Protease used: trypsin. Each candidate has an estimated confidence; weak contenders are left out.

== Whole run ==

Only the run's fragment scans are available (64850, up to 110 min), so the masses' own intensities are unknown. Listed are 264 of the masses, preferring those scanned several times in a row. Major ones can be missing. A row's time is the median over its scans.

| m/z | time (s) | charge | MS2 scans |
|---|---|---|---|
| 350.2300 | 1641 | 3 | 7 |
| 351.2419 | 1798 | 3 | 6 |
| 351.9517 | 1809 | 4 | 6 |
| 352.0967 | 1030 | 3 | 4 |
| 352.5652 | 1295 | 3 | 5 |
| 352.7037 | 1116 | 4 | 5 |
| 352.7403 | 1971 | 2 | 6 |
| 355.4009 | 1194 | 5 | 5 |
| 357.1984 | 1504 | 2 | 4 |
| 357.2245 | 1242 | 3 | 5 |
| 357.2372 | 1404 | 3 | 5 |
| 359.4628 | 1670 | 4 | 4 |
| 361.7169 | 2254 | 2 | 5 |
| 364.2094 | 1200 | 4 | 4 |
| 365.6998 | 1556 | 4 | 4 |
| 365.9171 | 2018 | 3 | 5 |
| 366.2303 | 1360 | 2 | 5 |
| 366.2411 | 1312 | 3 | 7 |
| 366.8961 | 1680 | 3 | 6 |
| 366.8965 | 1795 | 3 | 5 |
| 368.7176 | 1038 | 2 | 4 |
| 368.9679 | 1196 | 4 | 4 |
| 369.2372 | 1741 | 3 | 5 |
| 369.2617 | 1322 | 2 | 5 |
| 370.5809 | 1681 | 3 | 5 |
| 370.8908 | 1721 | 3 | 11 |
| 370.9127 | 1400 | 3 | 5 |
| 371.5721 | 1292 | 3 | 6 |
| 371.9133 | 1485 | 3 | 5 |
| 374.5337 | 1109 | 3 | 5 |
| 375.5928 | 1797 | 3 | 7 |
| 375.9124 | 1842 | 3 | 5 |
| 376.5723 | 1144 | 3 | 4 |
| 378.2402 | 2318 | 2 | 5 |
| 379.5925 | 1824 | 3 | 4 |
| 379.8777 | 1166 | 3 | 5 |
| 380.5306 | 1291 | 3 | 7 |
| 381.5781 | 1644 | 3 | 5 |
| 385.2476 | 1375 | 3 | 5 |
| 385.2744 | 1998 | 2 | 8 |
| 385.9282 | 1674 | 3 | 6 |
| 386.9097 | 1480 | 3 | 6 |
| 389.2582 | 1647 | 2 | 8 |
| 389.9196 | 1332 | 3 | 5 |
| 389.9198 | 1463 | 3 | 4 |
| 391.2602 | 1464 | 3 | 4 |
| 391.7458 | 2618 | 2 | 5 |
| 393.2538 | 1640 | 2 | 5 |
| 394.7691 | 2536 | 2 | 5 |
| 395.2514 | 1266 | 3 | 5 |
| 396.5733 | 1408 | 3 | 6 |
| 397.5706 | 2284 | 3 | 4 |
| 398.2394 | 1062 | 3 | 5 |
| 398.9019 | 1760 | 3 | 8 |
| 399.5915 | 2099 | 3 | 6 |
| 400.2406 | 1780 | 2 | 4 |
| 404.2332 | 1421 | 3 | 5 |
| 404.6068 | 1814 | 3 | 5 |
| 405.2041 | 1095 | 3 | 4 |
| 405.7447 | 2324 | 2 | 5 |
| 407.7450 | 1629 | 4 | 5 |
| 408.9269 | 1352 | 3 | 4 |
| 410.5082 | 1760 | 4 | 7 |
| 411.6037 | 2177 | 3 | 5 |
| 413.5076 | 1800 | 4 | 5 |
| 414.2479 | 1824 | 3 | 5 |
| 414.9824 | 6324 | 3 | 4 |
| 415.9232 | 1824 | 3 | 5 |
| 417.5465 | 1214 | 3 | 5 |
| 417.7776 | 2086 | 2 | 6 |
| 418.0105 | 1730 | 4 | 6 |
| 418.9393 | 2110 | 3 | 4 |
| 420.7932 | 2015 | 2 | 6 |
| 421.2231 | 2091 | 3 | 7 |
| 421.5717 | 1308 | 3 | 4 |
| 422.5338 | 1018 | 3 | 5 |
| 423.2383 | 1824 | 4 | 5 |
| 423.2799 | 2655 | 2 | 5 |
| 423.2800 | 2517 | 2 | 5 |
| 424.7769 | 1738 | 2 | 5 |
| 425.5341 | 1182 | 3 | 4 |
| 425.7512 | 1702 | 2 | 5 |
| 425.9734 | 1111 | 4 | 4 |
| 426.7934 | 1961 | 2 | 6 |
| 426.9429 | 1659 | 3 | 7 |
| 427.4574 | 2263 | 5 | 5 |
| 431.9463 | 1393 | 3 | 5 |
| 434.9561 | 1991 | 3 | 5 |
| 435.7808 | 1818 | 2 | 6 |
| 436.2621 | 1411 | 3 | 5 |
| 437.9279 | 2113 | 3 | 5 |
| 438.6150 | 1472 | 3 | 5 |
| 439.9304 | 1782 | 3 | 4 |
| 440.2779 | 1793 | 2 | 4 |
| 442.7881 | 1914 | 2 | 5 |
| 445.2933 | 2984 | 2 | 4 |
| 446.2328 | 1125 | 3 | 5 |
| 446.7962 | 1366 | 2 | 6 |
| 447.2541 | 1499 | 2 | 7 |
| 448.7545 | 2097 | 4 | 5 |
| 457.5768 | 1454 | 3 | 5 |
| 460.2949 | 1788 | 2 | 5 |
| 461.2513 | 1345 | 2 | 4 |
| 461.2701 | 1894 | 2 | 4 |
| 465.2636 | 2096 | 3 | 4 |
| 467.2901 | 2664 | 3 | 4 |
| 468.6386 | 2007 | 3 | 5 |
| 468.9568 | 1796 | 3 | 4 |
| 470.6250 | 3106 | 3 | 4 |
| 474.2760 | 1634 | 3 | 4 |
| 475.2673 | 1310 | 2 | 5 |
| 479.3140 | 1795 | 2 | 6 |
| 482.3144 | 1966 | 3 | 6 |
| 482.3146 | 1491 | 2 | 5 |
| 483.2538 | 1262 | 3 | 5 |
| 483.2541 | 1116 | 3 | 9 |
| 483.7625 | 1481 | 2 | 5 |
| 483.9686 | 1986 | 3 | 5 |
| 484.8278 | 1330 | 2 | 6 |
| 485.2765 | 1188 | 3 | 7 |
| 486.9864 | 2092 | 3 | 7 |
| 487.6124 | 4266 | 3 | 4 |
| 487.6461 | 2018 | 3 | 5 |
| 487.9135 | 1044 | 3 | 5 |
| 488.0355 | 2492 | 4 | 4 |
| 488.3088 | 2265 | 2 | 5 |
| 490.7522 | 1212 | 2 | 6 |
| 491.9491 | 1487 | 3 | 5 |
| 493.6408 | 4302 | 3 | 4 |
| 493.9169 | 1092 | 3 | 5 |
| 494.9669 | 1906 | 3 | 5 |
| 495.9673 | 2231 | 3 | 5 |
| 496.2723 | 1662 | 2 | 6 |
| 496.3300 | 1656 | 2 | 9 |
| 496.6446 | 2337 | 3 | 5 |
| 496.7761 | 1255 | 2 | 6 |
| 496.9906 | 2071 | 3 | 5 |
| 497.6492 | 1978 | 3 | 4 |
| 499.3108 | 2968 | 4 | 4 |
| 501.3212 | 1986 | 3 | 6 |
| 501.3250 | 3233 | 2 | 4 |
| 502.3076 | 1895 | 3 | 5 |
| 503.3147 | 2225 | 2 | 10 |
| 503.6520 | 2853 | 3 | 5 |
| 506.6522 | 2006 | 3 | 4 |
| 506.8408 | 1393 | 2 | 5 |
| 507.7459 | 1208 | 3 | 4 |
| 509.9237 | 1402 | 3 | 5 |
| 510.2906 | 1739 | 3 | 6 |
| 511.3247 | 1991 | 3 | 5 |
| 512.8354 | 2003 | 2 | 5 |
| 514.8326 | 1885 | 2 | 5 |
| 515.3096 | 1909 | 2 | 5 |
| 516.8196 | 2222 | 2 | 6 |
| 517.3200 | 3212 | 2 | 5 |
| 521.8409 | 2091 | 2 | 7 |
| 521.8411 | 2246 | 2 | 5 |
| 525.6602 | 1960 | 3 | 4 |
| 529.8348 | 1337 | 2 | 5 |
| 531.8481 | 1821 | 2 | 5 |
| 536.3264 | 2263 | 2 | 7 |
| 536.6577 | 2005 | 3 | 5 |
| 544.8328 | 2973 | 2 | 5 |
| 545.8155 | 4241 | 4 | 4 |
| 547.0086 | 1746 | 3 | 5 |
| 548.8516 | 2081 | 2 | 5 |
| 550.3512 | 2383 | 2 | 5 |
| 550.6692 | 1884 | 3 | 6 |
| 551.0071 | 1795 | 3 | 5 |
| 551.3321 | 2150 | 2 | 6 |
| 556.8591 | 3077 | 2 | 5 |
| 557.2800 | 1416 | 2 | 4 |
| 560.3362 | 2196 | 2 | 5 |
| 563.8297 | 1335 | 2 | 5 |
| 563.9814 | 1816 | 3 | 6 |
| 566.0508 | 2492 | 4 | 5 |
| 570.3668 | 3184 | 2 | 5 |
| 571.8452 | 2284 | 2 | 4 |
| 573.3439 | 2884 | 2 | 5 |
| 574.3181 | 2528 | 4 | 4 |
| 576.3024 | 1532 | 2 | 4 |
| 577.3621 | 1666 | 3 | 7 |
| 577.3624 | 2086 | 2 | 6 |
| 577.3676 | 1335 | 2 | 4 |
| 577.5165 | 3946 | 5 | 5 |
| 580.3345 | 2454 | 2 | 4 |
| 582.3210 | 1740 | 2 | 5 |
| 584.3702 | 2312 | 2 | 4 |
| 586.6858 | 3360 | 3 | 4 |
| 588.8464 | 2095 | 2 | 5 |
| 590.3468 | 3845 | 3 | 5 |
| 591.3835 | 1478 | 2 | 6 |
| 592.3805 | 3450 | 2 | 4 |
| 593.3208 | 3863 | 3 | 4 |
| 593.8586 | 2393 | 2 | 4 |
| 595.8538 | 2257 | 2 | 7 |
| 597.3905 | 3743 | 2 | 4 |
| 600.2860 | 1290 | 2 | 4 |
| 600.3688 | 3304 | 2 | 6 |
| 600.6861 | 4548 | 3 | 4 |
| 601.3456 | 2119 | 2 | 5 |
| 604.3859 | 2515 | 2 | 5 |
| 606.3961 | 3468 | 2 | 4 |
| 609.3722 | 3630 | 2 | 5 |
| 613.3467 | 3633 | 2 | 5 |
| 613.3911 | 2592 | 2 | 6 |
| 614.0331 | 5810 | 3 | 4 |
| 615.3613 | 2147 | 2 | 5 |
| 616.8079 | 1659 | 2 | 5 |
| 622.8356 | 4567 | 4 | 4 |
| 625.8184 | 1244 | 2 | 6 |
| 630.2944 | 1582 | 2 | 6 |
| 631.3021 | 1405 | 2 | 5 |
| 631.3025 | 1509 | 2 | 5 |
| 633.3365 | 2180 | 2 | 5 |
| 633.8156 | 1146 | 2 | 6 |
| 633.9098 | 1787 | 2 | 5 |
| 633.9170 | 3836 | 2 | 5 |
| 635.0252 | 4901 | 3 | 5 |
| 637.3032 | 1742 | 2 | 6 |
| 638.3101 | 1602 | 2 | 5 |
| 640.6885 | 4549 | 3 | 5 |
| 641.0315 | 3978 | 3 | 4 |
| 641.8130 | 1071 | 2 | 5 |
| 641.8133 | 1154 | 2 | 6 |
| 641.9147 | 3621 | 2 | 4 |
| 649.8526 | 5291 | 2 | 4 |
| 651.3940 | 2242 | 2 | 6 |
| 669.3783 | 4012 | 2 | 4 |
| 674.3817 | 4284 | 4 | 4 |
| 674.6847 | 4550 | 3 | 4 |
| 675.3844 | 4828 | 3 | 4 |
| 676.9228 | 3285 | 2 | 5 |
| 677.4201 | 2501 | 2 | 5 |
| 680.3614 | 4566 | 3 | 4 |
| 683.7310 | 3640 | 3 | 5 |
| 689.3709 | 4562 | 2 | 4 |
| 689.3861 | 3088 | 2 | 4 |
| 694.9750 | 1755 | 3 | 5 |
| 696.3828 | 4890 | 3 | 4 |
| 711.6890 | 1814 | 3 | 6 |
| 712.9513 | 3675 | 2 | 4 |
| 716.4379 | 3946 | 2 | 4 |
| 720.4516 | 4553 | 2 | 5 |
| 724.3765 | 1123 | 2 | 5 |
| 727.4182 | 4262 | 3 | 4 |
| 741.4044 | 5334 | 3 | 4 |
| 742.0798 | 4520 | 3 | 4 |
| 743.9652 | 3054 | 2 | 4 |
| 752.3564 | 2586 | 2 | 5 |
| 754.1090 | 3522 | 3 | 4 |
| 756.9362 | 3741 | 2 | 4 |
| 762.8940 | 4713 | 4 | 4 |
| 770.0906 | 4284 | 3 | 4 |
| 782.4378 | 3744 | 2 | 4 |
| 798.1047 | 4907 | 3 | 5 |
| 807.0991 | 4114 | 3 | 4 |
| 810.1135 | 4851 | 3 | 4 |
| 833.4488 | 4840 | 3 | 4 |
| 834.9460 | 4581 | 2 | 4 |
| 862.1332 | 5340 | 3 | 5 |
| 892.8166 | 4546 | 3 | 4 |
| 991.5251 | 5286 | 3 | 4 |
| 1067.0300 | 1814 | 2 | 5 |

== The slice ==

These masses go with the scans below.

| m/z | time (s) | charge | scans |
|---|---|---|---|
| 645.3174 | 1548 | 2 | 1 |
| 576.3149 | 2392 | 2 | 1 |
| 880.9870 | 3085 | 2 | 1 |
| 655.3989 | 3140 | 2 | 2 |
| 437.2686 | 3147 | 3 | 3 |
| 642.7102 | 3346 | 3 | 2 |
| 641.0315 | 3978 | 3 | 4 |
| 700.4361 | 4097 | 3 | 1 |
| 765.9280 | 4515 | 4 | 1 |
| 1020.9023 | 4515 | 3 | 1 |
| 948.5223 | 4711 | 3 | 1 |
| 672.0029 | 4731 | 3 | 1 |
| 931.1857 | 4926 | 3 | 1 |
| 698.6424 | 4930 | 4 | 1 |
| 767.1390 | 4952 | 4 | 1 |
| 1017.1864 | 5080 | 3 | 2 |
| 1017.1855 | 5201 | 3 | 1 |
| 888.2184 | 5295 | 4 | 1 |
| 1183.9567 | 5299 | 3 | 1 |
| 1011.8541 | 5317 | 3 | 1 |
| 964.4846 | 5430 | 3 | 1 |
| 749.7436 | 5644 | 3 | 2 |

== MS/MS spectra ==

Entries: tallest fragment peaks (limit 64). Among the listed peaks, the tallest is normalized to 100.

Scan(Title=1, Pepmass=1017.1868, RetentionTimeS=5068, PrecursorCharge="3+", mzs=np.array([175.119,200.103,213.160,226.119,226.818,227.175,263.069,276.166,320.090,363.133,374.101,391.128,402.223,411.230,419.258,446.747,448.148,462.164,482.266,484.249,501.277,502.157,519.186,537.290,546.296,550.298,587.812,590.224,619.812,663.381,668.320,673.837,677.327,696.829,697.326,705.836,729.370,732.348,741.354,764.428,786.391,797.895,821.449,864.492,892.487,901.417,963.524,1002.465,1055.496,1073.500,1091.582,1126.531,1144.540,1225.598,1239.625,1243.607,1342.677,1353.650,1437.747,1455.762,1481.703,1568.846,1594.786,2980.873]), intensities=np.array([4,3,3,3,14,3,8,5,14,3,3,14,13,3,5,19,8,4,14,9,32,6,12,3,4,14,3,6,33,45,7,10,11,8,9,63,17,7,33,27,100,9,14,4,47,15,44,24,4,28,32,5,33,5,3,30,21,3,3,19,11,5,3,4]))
Interpretation: [TMTpro]-NMITGAAQM[Oxidation]DGAILVVAATDGPMPQTR [0.99]
Annotated peaks: 175.119 -> y1, 200.103 -> int AQ, 213.160 -> int LV, 226.119 -> int PQ, 227.175 -> int IL, 263.069 -> int M[Oxidation]D, 276.166 -> y2, 320.090 -> int M[Oxidation]DG, 391.128 -> int QM[Oxidation]D, 419.258 -> b1, 448.148 -> int QM[Oxidation]DG, 462.164 -> int AQM[Oxidation]D, 484.249 -> y4-17, 501.277 -> y4, 550.298 -> b2, 663.381 -> b3, 729.370 -> y6, 764.428 -> b4, 786.391 -> y7, 821.449 -> b5, 864.492 -> a6, 892.487 -> b6, 901.417 -> y8, 963.524 -> b7, 1002.465 -> y9, 1055.496 -> y10-18, 1073.500 -> y10, 1091.582 -> b8, 1126.531 -> y11-18, 1144.540 -> y11, 1225.598 -> y12-18, 1243.607 -> y12, 1342.677 -> y13, 1353.650 -> b10, 1437.747 -> y14-18, 1455.762 -> y14, 1481.703 -> b12, 1568.846 -> y15, 1594.786 -> b13

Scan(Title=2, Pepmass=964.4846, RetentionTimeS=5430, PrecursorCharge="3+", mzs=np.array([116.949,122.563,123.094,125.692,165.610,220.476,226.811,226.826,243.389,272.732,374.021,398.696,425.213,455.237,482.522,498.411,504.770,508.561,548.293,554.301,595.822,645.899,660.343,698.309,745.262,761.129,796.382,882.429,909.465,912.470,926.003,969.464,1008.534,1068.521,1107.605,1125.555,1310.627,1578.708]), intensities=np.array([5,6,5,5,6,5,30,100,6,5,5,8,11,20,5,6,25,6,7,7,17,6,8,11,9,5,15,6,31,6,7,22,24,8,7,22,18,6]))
Interpretation: [TMTpro]-EM[Oxidation]GTGLVVTELMGQGVSAITGDYSR [0.90]
Annotated peaks: 425.213 -> y3, 698.309 -> y6, 796.382 -> b5, 882.429 -> y8, 909.465 -> b6, 969.464 -> y9, 1008.534 -> b7, 1068.521 -> y10, 1107.605 -> b8, 1125.555 -> y11, 1310.627 -> y13

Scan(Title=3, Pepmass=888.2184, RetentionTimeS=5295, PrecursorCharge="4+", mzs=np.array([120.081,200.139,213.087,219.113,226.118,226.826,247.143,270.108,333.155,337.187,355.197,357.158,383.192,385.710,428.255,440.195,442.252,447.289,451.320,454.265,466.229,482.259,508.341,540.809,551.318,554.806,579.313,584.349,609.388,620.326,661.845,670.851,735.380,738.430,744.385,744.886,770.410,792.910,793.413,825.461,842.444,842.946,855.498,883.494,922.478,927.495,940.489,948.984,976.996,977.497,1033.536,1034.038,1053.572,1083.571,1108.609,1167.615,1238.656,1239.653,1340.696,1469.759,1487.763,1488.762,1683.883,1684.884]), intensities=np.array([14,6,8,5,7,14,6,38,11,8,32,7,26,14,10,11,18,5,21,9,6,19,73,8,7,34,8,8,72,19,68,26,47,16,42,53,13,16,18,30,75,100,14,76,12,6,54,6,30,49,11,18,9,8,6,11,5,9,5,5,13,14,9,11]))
Interpretation: [TMTpro]-AAHEGLPQMTFPVPDGIVFANIDSETGK[TMTpro] [0.99]
Annotated peaks: 120.081 -> imm. F, 213.087 -> int PD, 219.113 -> int FA, 226.118 -> int PQ, 247.143 -> int VF, 270.108 -> int PDG, 333.155 -> int FAN, 357.158 -> int PQM, 383.192 -> int PDGI, 385.710 -> b5^2+, 442.252 -> b6^2+, 447.289 -> b2, 451.320 -> y1, 466.229 -> int PVPDG, 482.259 -> int PDGIV, 508.341 -> y2, 554.806 -> b8^2+, 579.313 -> int PVPDGI, 584.349 -> b3, 609.388 -> y3, 620.326 -> b9^2+, 661.845 -> b10-18^2+, 670.851 -> b10^2+, 735.380 -> b11-18^2+, 738.430 -> y4, 744.385 -> b11^2+, 744.886 -> b11^2+ isotope, 770.410 -> b5, 792.910 -> b12^2+, 793.413 -> b12^2+ isotope, 825.461 -> y5, 842.444 -> b13^2+, 842.946 -> b13^2+ isotope, 855.498 -> a6, 883.494 -> b6, 922.478 -> y6-18, 940.489 -> y6, 976.996 -> b16^2+, 977.497 -> b16^2+ isotope, 1033.536 -> b17^2+, 1034.038 -> b17^2+ isotope, 1053.572 -> y7, 1108.609 -> b8, 1167.615 -> y8, 1238.656 -> y9, 1239.653 -> b9, 1340.696 -> b10, 1469.759 -> b11-18, 1487.763 -> b11, 1488.762 -> b11 isotope, 1683.883 -> b13, 1684.884 -> b13 isotope

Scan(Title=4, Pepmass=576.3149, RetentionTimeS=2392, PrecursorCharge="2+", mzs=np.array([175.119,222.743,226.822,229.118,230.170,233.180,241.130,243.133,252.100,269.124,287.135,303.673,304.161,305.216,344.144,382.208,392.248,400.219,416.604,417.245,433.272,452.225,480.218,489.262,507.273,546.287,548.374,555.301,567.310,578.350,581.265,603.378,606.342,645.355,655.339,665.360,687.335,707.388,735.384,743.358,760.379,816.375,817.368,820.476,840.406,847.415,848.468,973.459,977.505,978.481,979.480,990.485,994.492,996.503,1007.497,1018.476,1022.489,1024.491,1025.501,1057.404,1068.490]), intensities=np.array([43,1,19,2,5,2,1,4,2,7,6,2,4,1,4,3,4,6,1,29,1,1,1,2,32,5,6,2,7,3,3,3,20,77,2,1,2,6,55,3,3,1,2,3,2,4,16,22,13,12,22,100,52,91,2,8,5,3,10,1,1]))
Interpretation: [TMTpro]-SDVELER [0.99]
Annotated peaks: 175.119 -> y1, 229.118 -> int VE, 243.133 -> int EL, 287.135 -> y2-17, 304.161 -> y2, 305.216 -> intact tag, 344.144 -> int DVE, 392.248 -> b1, 400.219 -> y3-17, 417.245 -> y3, 489.262 -> b2-18, 507.273 -> b2, 546.287 -> y4, 567.310 -> p-18^2+, 578.350 -> a3, 606.342 -> b3, 645.355 -> y5, 707.388 -> a4, 735.384 -> b4, 743.358 -> y6-17, 760.379 -> y6, 820.476 -> a5, 848.468 -> b5, 977.505 -> b6

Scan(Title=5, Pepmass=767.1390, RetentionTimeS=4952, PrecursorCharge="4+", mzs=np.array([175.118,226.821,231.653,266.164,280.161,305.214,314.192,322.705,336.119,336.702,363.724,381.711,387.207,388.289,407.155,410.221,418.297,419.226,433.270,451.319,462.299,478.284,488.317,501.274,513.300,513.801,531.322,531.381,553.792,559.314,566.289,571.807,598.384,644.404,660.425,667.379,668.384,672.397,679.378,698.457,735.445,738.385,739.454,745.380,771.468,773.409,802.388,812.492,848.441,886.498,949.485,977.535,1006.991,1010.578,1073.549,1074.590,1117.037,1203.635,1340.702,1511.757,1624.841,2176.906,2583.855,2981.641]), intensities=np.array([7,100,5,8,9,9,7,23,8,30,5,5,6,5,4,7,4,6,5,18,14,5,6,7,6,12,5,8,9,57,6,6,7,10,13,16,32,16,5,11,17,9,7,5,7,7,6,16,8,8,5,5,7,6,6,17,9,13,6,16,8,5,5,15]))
Relative to scan 1, the neutral mass is about 15.99 Da heavier. Recurring here: scan 1's y1 and y4. Moved by the same mass: that scan's b2 to 566.289, b3 to 679.378, y7 to 802.388.
Interpretation: [TMTpro]-NM[Oxidation]ITGAAQMDGAILVVAATDGPM[Oxidation]PQTR [0.60]
Annotated peaks: 175.118 -> y1, 305.214 -> intact tag, 501.274 -> y4, 566.289 -> b2, 679.378 -> b3, 738.385 -> y7-64, 745.380 -> y6, 802.388 -> y7, 848.441 -> y17-17^2+

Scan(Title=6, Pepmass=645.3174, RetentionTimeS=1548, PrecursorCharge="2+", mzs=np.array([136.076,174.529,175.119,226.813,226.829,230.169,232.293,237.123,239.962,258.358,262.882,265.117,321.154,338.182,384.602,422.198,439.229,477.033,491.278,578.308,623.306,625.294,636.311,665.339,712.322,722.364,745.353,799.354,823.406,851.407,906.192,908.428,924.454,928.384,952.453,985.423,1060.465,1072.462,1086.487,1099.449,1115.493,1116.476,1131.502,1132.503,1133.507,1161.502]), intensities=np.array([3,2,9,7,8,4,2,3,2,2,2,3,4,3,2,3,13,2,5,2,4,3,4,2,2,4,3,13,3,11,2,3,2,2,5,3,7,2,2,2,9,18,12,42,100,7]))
Interpretation: [TMTpro]-WSMDQYR [0.50]
Annotated peaks: 136.076 -> imm. Y, 175.119 -> y1, 321.154 -> y2-17, 338.182 -> y2, 636.311 -> p-18^2+, 712.322 -> y5, 799.354 -> y6, 924.454 -> a5, 952.453 -> b5, 1115.493 -> b6

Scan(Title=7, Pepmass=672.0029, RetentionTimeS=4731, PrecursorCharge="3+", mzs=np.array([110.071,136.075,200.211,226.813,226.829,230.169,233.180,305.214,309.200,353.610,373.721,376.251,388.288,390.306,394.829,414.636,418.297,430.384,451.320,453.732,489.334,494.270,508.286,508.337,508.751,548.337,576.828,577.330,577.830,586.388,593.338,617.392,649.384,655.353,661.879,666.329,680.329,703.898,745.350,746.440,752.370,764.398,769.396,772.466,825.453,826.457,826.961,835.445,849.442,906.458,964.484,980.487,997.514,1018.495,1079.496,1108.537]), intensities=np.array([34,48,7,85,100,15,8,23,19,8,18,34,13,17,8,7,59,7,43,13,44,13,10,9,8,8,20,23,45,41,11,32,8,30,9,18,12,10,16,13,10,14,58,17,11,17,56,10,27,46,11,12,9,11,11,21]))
Interpretation: [TMTpro]-ALQECMQHNFSVFR [0.99]
Annotated peaks: 110.071 -> imm. H, 305.214 -> intact tag, 376.251 -> b1, 453.732 -> y7^2+, 489.334 -> b2, 508.286 -> y4, 508.751 -> y8-18^2+, 617.392 -> b3, 655.353 -> y5, 666.329 -> p-17^3+, 680.329 -> b9^2+, 745.350 -> b10-17^2+, 746.440 -> b4, 752.370 -> y6-17, 769.396 -> y6, 849.442 -> b5, 906.458 -> y7, 980.487 -> b6, 1108.537 -> b7

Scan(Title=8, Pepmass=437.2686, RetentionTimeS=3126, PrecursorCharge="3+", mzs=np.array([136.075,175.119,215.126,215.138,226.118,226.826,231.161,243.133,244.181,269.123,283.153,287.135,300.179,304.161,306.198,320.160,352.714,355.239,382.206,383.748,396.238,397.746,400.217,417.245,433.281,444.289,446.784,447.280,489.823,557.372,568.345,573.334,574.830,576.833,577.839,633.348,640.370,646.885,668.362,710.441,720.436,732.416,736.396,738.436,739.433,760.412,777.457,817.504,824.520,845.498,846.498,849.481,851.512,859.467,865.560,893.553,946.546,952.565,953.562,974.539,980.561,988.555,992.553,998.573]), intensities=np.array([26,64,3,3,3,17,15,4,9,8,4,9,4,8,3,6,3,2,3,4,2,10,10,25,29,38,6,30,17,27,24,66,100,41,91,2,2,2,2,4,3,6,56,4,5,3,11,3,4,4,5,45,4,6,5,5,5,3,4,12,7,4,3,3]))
Interpretation: [TMTpro]-RIYGVLER [0.99]
Annotated peaks: 136.075 -> imm. Y, 175.119 -> y1, 215.138 -> int LE-28, 231.161 -> b1^2+, 243.133 -> int LE, 287.135 -> y2-17, 304.161 -> y2, 320.160 -> int YGV, 397.746 -> b4^2+, 400.217 -> y3-17, 417.245 -> y3, 447.280 -> b5^2+, 557.372 -> b2-17, 568.345 -> b7^2+, 573.334 -> y5, 720.436 -> b3-17, 736.396 -> y6, 777.457 -> b4-17, 849.481 -> y7, 865.560 -> a5, 893.553 -> b5

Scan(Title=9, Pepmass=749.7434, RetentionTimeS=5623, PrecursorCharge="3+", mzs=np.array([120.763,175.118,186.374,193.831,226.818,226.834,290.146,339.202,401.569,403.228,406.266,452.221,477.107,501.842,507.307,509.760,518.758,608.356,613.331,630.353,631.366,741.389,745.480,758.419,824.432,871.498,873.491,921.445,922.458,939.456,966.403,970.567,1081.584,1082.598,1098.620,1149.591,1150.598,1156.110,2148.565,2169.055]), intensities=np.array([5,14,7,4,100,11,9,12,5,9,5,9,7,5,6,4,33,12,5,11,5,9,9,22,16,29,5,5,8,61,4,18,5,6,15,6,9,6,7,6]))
Interpretation: [TMTpro]-TTTTDDPLQVLQQVLDR [0.99]
Annotated peaks: 175.118 -> y1, 290.146 -> y2, 339.202 -> int PLQ, 403.228 -> y3, 406.266 -> b1, 507.307 -> b2, 608.356 -> b3, 613.331 -> y5-17, 630.353 -> y5, 741.389 -> y6-17, 758.419 -> y6, 824.432 -> b5, 871.498 -> y7, 921.445 -> b6-18, 939.456 -> b6, 970.567 -> y8, 1081.584 -> y9-17, 1098.620 -> y9, 1149.591 -> b8

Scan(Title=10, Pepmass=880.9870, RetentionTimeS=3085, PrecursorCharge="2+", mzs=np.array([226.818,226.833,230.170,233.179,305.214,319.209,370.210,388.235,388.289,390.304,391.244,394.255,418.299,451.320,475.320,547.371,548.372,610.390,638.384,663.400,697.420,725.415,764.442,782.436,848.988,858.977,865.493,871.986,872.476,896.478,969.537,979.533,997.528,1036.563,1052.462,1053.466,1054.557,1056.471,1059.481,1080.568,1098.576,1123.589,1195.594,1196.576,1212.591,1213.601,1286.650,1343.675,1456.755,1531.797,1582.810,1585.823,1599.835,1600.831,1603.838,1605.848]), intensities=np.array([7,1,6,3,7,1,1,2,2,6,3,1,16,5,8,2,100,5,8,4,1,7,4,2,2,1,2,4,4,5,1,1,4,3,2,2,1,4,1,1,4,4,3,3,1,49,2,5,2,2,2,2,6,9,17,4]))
Interpretation: [TMTpro]-LGYSGNTTDPK[TMTpro] [0.99]
Annotated peaks: 305.214 -> intact tag, 390.304 -> a1, 418.299 -> b1, 451.320 -> y1, 475.320 -> b2, 548.372 -> y2, 610.390 -> a3, 638.384 -> b3, 663.400 -> y3, 697.420 -> a4, 725.415 -> b4, 764.442 -> y4, 782.436 -> b5, 865.493 -> y5, 871.986 -> p-18^2+, 872.476 -> p-17^2+, 896.478 -> b6, 969.537 -> a7, 979.533 -> y6, 997.528 -> b7, 1036.563 -> y7, 1080.568 -> b8-18, 1098.576 -> b8, 1123.589 -> y8, 1195.594 -> b9-18, 1196.576 -> b9-17, 1213.601 -> b9, 1286.650 -> y9, 1343.675 -> y10

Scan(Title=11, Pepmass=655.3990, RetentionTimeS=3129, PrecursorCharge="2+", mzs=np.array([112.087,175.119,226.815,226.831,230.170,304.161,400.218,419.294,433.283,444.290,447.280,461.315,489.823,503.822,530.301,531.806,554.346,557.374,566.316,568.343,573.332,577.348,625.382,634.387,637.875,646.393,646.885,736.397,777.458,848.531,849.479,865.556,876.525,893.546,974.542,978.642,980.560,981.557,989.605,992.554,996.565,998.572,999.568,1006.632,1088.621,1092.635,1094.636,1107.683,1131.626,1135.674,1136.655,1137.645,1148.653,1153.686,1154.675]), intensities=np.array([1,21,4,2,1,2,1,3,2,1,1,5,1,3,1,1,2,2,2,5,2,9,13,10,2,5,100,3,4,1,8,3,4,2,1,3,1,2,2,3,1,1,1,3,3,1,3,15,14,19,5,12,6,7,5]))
The same neutral mass as scan 8, at another charge and at about the same time. The peaks in common include that scan's b5, b5^2+, b7^2+, y1, y2, y5, y6 and y7.
Interpretation: [TMTpro]-RIYGVLER [0.99]
Annotated peaks: 112.087 -> imm. R-17, 175.119 -> y1, 304.161 -> y2, 400.218 -> y3-17, 447.280 -> b5^2+, 461.315 -> b1, 503.822 -> b6^2+, 557.374 -> b2-17, 568.343 -> b7^2+, 573.332 -> y5, 646.393 -> p-18^2+, 646.885 -> p-17^2+, 736.397 -> y6, 777.458 -> b4-17, 849.479 -> y7, 865.556 -> a5, 876.525 -> b5-17, 893.546 -> b5, 978.642 -> a6, 989.605 -> b6-17, 1006.632 -> b6, 1107.683 -> a7, 1135.674 -> b7

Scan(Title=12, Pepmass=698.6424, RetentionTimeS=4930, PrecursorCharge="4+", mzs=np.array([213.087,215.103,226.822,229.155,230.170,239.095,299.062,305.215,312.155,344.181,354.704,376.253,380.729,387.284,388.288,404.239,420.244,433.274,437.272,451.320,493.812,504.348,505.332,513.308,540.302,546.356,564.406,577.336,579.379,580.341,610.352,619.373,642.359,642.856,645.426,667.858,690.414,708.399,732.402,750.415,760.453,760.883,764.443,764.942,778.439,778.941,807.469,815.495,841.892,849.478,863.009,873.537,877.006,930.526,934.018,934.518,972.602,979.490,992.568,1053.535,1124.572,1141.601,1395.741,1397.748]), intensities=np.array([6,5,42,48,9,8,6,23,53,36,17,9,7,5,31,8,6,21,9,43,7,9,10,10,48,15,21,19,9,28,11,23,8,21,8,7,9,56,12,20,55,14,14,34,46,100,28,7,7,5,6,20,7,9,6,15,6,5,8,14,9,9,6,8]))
Interpretation: [TMTpro]-AGLVDILGASGAENVQGEVQQK[TMTpro] [0.90]
Annotated peaks: 305.215 -> intact tag, 376.253 -> b1, 433.274 -> b2, 451.320 -> y1, 546.356 -> b3, 579.379 -> y2, 610.352 -> y8^2+, 645.426 -> b4, 690.414 -> y3-17, 760.453 -> b5, 873.537 -> b6, 992.568 -> y6
Another precursor seems to contribute: [TMTpro]-AGFQVMDAK[TMTpro]PVDPL (3+, m/z 699.40): 229.155 -> y2, 344.181 -> y3, 540.302 -> y5, 580.341 -> b3, 708.399 -> b4, 807.469 -> b5, 972.602 -> y6, 1053.535 -> b7, 1124.572 -> b8

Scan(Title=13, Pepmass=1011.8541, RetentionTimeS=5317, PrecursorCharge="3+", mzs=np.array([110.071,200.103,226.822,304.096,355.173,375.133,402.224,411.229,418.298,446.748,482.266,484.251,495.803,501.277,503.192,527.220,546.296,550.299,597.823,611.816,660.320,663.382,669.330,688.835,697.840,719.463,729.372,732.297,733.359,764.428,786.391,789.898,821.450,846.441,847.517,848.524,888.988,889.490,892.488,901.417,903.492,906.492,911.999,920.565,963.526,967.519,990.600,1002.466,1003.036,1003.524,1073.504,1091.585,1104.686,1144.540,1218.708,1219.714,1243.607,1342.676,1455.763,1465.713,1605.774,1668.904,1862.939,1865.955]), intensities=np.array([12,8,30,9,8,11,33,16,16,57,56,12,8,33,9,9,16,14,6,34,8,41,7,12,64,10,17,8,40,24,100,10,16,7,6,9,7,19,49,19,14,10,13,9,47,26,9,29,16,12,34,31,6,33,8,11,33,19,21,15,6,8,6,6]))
Compared with scan 1, this peptide measures about 16.00 Da lighter. Recurring here: that scan's y7, y8, y9, y10, y11, y12, y13 and y14. Moved by the same mass: scan 1's b12 to 1465.713.
Interpretation: [TMTpro]-NMITGAAQMDGAILVVAATDGPMPQTR [0.99]
Annotated peaks: 200.103 -> int AQ, 304.096 -> int MDG, 375.133 -> int QMD, 484.251 -> y4-17, 501.277 -> y4, 550.299 -> b2, 663.382 -> b3, 729.372 -> y6, 764.428 -> b4, 786.391 -> y7, 821.450 -> b5, 892.488 -> b6, 901.417 -> y8, 963.526 -> b7, 1002.466 -> y9, 1073.504 -> y10, 1091.585 -> b8, 1144.540 -> y11, 1243.607 -> y12, 1342.676 -> y13, 1455.763 -> y14, 1465.713 -> b12

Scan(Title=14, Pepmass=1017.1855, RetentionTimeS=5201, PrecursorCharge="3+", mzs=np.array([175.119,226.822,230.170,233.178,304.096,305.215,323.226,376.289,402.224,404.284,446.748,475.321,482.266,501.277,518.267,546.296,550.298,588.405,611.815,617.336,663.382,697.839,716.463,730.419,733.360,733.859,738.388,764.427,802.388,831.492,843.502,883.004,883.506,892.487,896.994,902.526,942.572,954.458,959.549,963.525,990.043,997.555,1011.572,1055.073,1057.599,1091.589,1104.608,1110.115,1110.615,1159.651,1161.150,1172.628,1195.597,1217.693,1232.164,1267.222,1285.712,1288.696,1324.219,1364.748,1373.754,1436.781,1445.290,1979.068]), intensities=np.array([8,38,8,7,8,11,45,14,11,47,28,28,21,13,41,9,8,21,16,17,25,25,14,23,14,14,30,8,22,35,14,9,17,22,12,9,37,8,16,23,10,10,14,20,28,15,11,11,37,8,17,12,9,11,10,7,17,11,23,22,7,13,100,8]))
Same precursor as scan 1, but 2 min later. A modification may sit on another residue here, which would move the fragments between the two sites. Shared peaks include that scan's b2, b3, b4, b6, b7, b8, y1 and y4.
Interpretation: [TMTpro]-NMITGAAQMDGAILVVAATDGPM[Oxidation]PQTR [0.90]
Annotated peaks: 175.119 -> y1, 305.215 -> intact tag, 501.277 -> y4, 550.298 -> b2, 663.382 -> b3, 738.388 -> y7-64, 764.427 -> b4, 802.388 -> y7, 892.487 -> b6, 954.458 -> y9-64, 963.525 -> b7, 1091.589 -> b8

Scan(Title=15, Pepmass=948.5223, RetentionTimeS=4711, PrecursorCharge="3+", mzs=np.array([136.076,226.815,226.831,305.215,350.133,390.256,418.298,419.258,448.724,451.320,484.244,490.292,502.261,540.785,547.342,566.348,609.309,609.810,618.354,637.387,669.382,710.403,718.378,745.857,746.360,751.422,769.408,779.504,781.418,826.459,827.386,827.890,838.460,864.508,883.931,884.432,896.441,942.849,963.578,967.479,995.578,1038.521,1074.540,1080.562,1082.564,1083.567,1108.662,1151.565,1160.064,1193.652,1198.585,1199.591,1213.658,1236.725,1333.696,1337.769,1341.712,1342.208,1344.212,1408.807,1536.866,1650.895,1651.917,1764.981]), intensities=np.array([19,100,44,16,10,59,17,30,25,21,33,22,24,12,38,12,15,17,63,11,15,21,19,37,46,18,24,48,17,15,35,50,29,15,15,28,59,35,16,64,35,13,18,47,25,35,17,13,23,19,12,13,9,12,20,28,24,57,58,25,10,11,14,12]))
Interpretation: [TMTpro]-NAQYDALLNQATQITDATK[TMTpro]R [0.99]
Annotated peaks: 136.076 -> imm. Y, 305.215 -> intact tag, 350.133 -> int YDA, 390.256 -> y4^2+, 419.258 -> b1, 490.292 -> b2, 618.354 -> b3, 669.382 -> y9^2+, 779.504 -> y4, 781.418 -> b4, 896.441 -> b5, 942.849 -> p-17^3+, 967.479 -> b6, 995.578 -> y6, 1080.562 -> b7, 1108.662 -> y7, 1193.652 -> b8, 1236.725 -> y8, 1337.769 -> y9, 1408.807 -> y10, 1536.866 -> y11, 1650.895 -> y12

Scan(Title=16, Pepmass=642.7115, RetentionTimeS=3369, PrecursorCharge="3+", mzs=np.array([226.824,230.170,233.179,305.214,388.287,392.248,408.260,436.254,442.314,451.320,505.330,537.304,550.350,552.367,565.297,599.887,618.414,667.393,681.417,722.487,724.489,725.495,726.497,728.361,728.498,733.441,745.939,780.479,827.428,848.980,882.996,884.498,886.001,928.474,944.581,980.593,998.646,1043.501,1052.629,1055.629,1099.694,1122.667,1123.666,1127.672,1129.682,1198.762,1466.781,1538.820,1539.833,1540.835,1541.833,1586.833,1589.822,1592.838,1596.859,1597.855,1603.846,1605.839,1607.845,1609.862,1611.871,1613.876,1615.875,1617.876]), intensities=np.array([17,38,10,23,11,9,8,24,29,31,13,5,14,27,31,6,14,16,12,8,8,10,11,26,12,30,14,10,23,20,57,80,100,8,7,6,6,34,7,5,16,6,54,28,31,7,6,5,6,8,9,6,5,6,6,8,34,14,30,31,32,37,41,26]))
Interpretation: [TMTpro]-MEYVTDK[TMTpro]K[TMTpro] [0.99]
Annotated peaks: 305.214 -> intact tag, 408.260 -> a1, 436.254 -> b1, 442.314 -> y2^2+, 451.320 -> y1, 537.304 -> a2, 550.350 -> y4^2+, 565.297 -> b2, 599.887 -> y5^2+, 681.417 -> y6^2+, 728.361 -> b3, 745.939 -> y7^2+, 827.428 -> b4, 928.474 -> b5, 998.646 -> y3, 1043.501 -> b6, 1099.694 -> y4, 1198.762 -> y5

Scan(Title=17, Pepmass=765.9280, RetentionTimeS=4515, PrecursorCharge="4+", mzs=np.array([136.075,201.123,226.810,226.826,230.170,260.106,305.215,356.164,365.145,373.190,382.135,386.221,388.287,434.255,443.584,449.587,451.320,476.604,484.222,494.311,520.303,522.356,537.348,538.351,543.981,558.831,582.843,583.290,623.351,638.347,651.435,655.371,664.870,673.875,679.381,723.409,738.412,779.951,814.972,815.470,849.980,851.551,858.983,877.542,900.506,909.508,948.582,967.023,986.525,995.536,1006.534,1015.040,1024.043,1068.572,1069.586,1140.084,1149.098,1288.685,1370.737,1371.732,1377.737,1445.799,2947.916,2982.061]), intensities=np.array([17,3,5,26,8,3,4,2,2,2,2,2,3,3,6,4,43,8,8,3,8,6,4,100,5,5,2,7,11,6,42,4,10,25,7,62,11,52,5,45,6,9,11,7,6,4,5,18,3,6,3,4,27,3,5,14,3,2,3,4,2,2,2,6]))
Interpretation: [TMTpro]-YSK[TMTpro]EETVLASTDGGYSLISK[TMTpro] [0.99]
Annotated peaks: 136.075 -> imm. Y, 201.123 -> int TV, 305.215 -> intact tag, 365.145 -> int GGYS, 451.320 -> y1, 494.311 -> b3^2+, 538.351 -> y2, 558.831 -> b4^2+, 623.351 -> b5^2+, 651.435 -> y3, 664.870 -> b6-18^2+, 673.875 -> b6^2+, 723.409 -> b7^2+, 779.951 -> b8^2+, 815.470 -> b9^2+, 849.980 -> b10-18^2+, 851.551 -> y5, 858.983 -> b10^2+, 900.506 -> b11-18^2+, 909.508 -> b11^2+, 967.023 -> b12^2+, 986.525 -> b13-18^2+, 995.536 -> b13^2+, 1015.040 -> b14-18^2+, 1024.043 -> b14^2+, 1140.084 -> b16-18^2+, 1149.098 -> b16^2+, 1445.799 -> b7

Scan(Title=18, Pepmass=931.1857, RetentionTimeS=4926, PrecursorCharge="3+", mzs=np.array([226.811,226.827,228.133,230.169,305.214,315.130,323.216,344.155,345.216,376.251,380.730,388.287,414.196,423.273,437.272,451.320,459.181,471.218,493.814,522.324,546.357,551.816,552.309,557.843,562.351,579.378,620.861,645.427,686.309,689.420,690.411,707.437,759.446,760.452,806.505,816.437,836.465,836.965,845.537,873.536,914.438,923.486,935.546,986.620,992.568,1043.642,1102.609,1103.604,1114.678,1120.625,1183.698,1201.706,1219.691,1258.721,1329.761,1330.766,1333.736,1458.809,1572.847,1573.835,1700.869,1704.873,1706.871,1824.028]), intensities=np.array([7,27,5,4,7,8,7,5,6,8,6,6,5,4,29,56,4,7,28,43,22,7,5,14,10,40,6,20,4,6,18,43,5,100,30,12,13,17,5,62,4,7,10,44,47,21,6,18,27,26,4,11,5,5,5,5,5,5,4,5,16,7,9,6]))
Same neutral mass as scan 12, at another charge and at about the same time. Shared peaks include that scan's b1, b3, b4, b5, b6, y1, y2 and y6.
Interpretation: [TMTpro]-AGLVDILGASGAENVQGEVQQK[TMTpro] [0.99]
Annotated peaks: 228.133 -> int VQ, 305.214 -> intact tag, 315.130 -> int AEN, 376.251 -> b1, 414.196 -> int AENV, 451.320 -> y1, 471.218 -> int ENVQ, 546.357 -> b3, 551.816 -> y7-18^2+, 552.309 -> y7-17^2+, 562.351 -> y2-17, 579.378 -> y2, 645.427 -> b4, 690.411 -> y3-17, 707.437 -> y3, 760.452 -> b5, 806.505 -> y4, 845.537 -> a6, 873.536 -> b6, 935.546 -> y5, 986.620 -> b7, 992.568 -> y6, 1043.642 -> b8, 1102.609 -> y7-18, 1103.604 -> y7-17, 1114.678 -> b9, 1120.625 -> y7, 1183.698 -> b10-18, 1201.706 -> b10, 1219.691 -> y8, 1258.721 -> b11, 1329.761 -> b12, 1330.766 -> b12 isotope, 1333.736 -> y9, 1458.809 -> b13, 1572.847 -> b14

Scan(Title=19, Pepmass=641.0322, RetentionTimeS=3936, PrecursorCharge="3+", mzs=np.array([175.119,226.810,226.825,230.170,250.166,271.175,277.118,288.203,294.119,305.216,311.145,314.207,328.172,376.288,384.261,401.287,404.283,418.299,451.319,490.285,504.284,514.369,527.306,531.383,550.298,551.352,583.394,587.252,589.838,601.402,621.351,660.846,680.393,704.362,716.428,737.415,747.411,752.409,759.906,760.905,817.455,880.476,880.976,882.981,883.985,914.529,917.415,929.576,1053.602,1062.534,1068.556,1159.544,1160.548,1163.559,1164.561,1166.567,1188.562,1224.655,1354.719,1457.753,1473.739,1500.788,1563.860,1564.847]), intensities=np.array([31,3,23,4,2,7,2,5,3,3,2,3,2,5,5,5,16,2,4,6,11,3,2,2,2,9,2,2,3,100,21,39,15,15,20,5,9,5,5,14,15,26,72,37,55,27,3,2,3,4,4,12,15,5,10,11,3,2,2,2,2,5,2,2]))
Interpretation: [TMTpro]-VFEGNRPTN[Deamidated]SILLR [0.99]
Annotated peaks: 175.119 -> y1, 271.175 -> y2-17, 277.118 -> int FE, 288.203 -> y2, 305.216 -> intact tag, 314.207 -> int SIL, 328.172 -> int GNR, 376.288 -> a1, 384.261 -> y3-17, 401.287 -> y3, 404.283 -> b1, 504.284 -> b6^2+, 514.369 -> y4, 527.306 -> y9-17^2+, 551.352 -> b2, 583.394 -> y5-18, 601.402 -> y5, 621.351 -> y11^2+, 660.846 -> b9^2+, 680.393 -> b3, 704.362 -> b10^2+, 716.428 -> y6, 737.415 -> b4, 760.905 -> b11^2+, 914.529 -> y8, 1053.602 -> y9-17, 1500.788 -> y13-17

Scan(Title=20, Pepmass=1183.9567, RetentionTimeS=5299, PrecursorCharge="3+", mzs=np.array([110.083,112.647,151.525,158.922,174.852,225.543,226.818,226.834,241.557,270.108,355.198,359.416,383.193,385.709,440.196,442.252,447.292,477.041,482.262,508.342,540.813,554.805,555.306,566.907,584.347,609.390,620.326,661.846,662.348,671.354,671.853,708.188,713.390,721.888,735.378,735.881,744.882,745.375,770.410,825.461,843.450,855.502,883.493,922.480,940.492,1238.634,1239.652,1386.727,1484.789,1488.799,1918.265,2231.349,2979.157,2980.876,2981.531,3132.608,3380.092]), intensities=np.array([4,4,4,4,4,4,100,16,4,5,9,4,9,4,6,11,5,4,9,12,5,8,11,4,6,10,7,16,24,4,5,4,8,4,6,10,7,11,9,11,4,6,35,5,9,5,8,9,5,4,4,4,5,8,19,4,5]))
Same neutral mass as scan 3, in a different charge state and at about the same time. Recurring here: that scan's b6^2+, b8^2+, b9, b9^2+, y2, y3, y5 and y6.
Interpretation: [TMTpro]-AAHEGLPQMTFPVPDGIVFANIDSETGK[TMTpro] [0.90]
Annotated peaks: 270.108 -> int PDG, 383.193 -> int PDGI, 385.709 -> b5^2+, 442.252 -> b6^2+, 447.292 -> b2, 482.262 -> int PDGIV, 508.342 -> y2, 554.805 -> b8^2+, 584.347 -> b3, 609.390 -> y3, 620.326 -> b9^2+, 661.846 -> b10-18^2+, 662.348 -> b10-18^2+ isotope, 713.390 -> b4, 735.378 -> b11-18^2+, 735.881 -> b11-17^2+, 770.410 -> b5, 825.461 -> y5, 855.502 -> a6, 883.493 -> b6, 922.480 -> y6-18, 940.492 -> y6, 1239.652 -> b9, 1484.789 -> y11

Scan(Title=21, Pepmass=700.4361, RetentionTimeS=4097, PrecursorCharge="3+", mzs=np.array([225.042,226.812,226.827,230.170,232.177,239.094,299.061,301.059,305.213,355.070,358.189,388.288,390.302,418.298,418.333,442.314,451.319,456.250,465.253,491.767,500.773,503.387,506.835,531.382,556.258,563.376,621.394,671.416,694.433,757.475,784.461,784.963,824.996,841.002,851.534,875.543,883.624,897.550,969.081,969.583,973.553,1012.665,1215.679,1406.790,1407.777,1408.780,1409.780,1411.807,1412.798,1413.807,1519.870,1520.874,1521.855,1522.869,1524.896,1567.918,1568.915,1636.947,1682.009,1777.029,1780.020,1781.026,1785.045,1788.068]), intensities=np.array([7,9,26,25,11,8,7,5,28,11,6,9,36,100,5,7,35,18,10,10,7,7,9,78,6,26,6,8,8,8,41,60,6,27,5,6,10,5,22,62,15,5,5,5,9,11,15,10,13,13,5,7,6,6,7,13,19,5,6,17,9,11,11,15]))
Interpretation: [TMTpro]-ILPETDLEK[TMTpro]K[TMTpro] with an M+1 precursor [0.90]
Annotated peaks: 305.213 -> intact tag, 390.302 -> a1, 418.298 -> b1, 442.314 -> y2^2+, 451.319 -> y1, 503.387 -> a2, 506.835 -> y3^2+, 531.382 -> b2, 556.258 -> int PETDL, 563.376 -> y4^2+, 671.416 -> y6^2+, 757.475 -> b4, 784.461 -> y8^2+, 784.963 -> y8^2+ isotope, 841.002 -> y9^2+, 883.624 -> y2, 973.553 -> b6, 1012.665 -> y3, 1215.679 -> b8, 1567.918 -> y8, 1568.915 -> y8 isotope

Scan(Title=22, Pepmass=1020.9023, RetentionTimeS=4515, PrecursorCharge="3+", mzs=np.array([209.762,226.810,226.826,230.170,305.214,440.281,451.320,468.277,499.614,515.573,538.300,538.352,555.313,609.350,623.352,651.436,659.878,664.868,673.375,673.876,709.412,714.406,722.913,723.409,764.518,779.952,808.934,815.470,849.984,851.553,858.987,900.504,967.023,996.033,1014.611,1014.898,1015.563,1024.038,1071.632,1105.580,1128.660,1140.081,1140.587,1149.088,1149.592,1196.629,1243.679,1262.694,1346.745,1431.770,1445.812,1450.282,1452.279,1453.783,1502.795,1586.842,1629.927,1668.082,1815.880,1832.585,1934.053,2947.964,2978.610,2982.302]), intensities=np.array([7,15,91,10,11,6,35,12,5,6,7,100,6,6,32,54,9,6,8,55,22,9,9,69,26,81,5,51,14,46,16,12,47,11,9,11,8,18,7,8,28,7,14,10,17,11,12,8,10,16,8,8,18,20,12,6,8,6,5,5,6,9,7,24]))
Same neutral mass as scan 17, at another charge and at about the same time. The peaks in common include that scan's b10^2+, b12^2+, b14^2+, b16^2+, y1, y2, y3 and y5.
Interpretation: [TMTpro]-YSK[TMTpro]EETVLASTDGGYSLISK[TMTpro] [0.99]
Annotated peaks: 305.214 -> intact tag, 440.281 -> a1, 451.320 -> y1, 468.277 -> b1, 538.352 -> y2, 555.313 -> b2, 623.352 -> b5^2+, 651.436 -> y3, 664.868 -> b6-18^2+, 673.876 -> b6^2+, 714.406 -> b7-18^2+, 723.409 -> b7^2+, 764.518 -> y4, 779.952 -> b8^2+, 815.470 -> b9^2+, 849.984 -> b10-18^2+, 851.553 -> y5, 858.987 -> b10^2+, 900.504 -> b11-18^2+, 967.023 -> b12^2+, 1014.611 -> y6, 1014.898 -> p-18^3+, 1024.038 -> b14^2+, 1071.632 -> y7, 1105.580 -> b15^2+, 1128.660 -> y8, 1140.081 -> b16-18^2+, 1140.587 -> b16-17^2+, 1149.088 -> b16^2+, 1149.592 -> b16^2+ isotope, 1196.629 -> b17-18^2+, 1243.679 -> y9, 1346.745 -> b6, 1431.770 -> y11, 1445.812 -> b7, 1502.795 -> y12, 1629.927 -> b9

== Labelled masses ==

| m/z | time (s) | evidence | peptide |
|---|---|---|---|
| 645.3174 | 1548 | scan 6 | [TMTpro]-WSMDQYR (uncertain) |
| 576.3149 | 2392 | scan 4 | [TMTpro]-SDVELER |
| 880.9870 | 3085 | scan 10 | [TMTpro]-LGYSGNTTDPK[TMTpro] |
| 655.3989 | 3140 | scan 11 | [TMTpro]-RIYGVLER |
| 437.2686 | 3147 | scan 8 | [TMTpro]-RIYGVLER |
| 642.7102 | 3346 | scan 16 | [TMTpro]-MEYVTDK[TMTpro]K[TMTpro] |
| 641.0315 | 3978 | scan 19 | [TMTpro]-VFEGNRPTN[Deamidated]SILLR |
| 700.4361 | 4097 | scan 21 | [TMTpro]-ILPETDLEK[TMTpro]K[TMTpro] with an M+1 precursor |
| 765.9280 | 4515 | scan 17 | [TMTpro]-YSK[TMTpro]EETVLASTDGGYSLISK[TMTpro] |
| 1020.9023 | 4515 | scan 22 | [TMTpro]-YSK[TMTpro]EETVLASTDGGYSLISK[TMTpro] |
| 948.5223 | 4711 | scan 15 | [TMTpro]-NAQYDALLNQATQITDATK[TMTpro]R |
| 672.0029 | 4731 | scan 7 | [TMTpro]-ALQECMQHNFSVFR |
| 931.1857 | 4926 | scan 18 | [TMTpro]-AGLVDILGASGAENVQGEVQQK[TMTpro] |
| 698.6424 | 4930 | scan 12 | [TMTpro]-AGLVDILGASGAENVQGEVQQK[TMTpro] |
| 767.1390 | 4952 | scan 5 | [TMTpro]-NM[Oxidation]ITGAAQMDGAILVVAATDGPM[Oxidation]PQTR (uncertain) |
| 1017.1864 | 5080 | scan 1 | [TMTpro]-NMITGAAQM[Oxidation]DGAILVVAATDGPMPQTR |
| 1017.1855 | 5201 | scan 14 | [TMTpro]-NMITGAAQMDGAILVVAATDGPM[Oxidation]PQTR |
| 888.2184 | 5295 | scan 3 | [TMTpro]-AAHEGLPQMTFPVPDGIVFANIDSETGK[TMTpro] |
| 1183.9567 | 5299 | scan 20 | [TMTpro]-AAHEGLPQMTFPVPDGIVFANIDSETGK[TMTpro] |
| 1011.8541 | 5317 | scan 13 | [TMTpro]-NMITGAAQMDGAILVVAATDGPMPQTR |
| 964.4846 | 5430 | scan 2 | [TMTpro]-EM[Oxidation]GTGLVVTELMGQGVSAITGDYSR |
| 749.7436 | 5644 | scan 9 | [TMTpro]-TTTTDDPLQVLQQVLDR |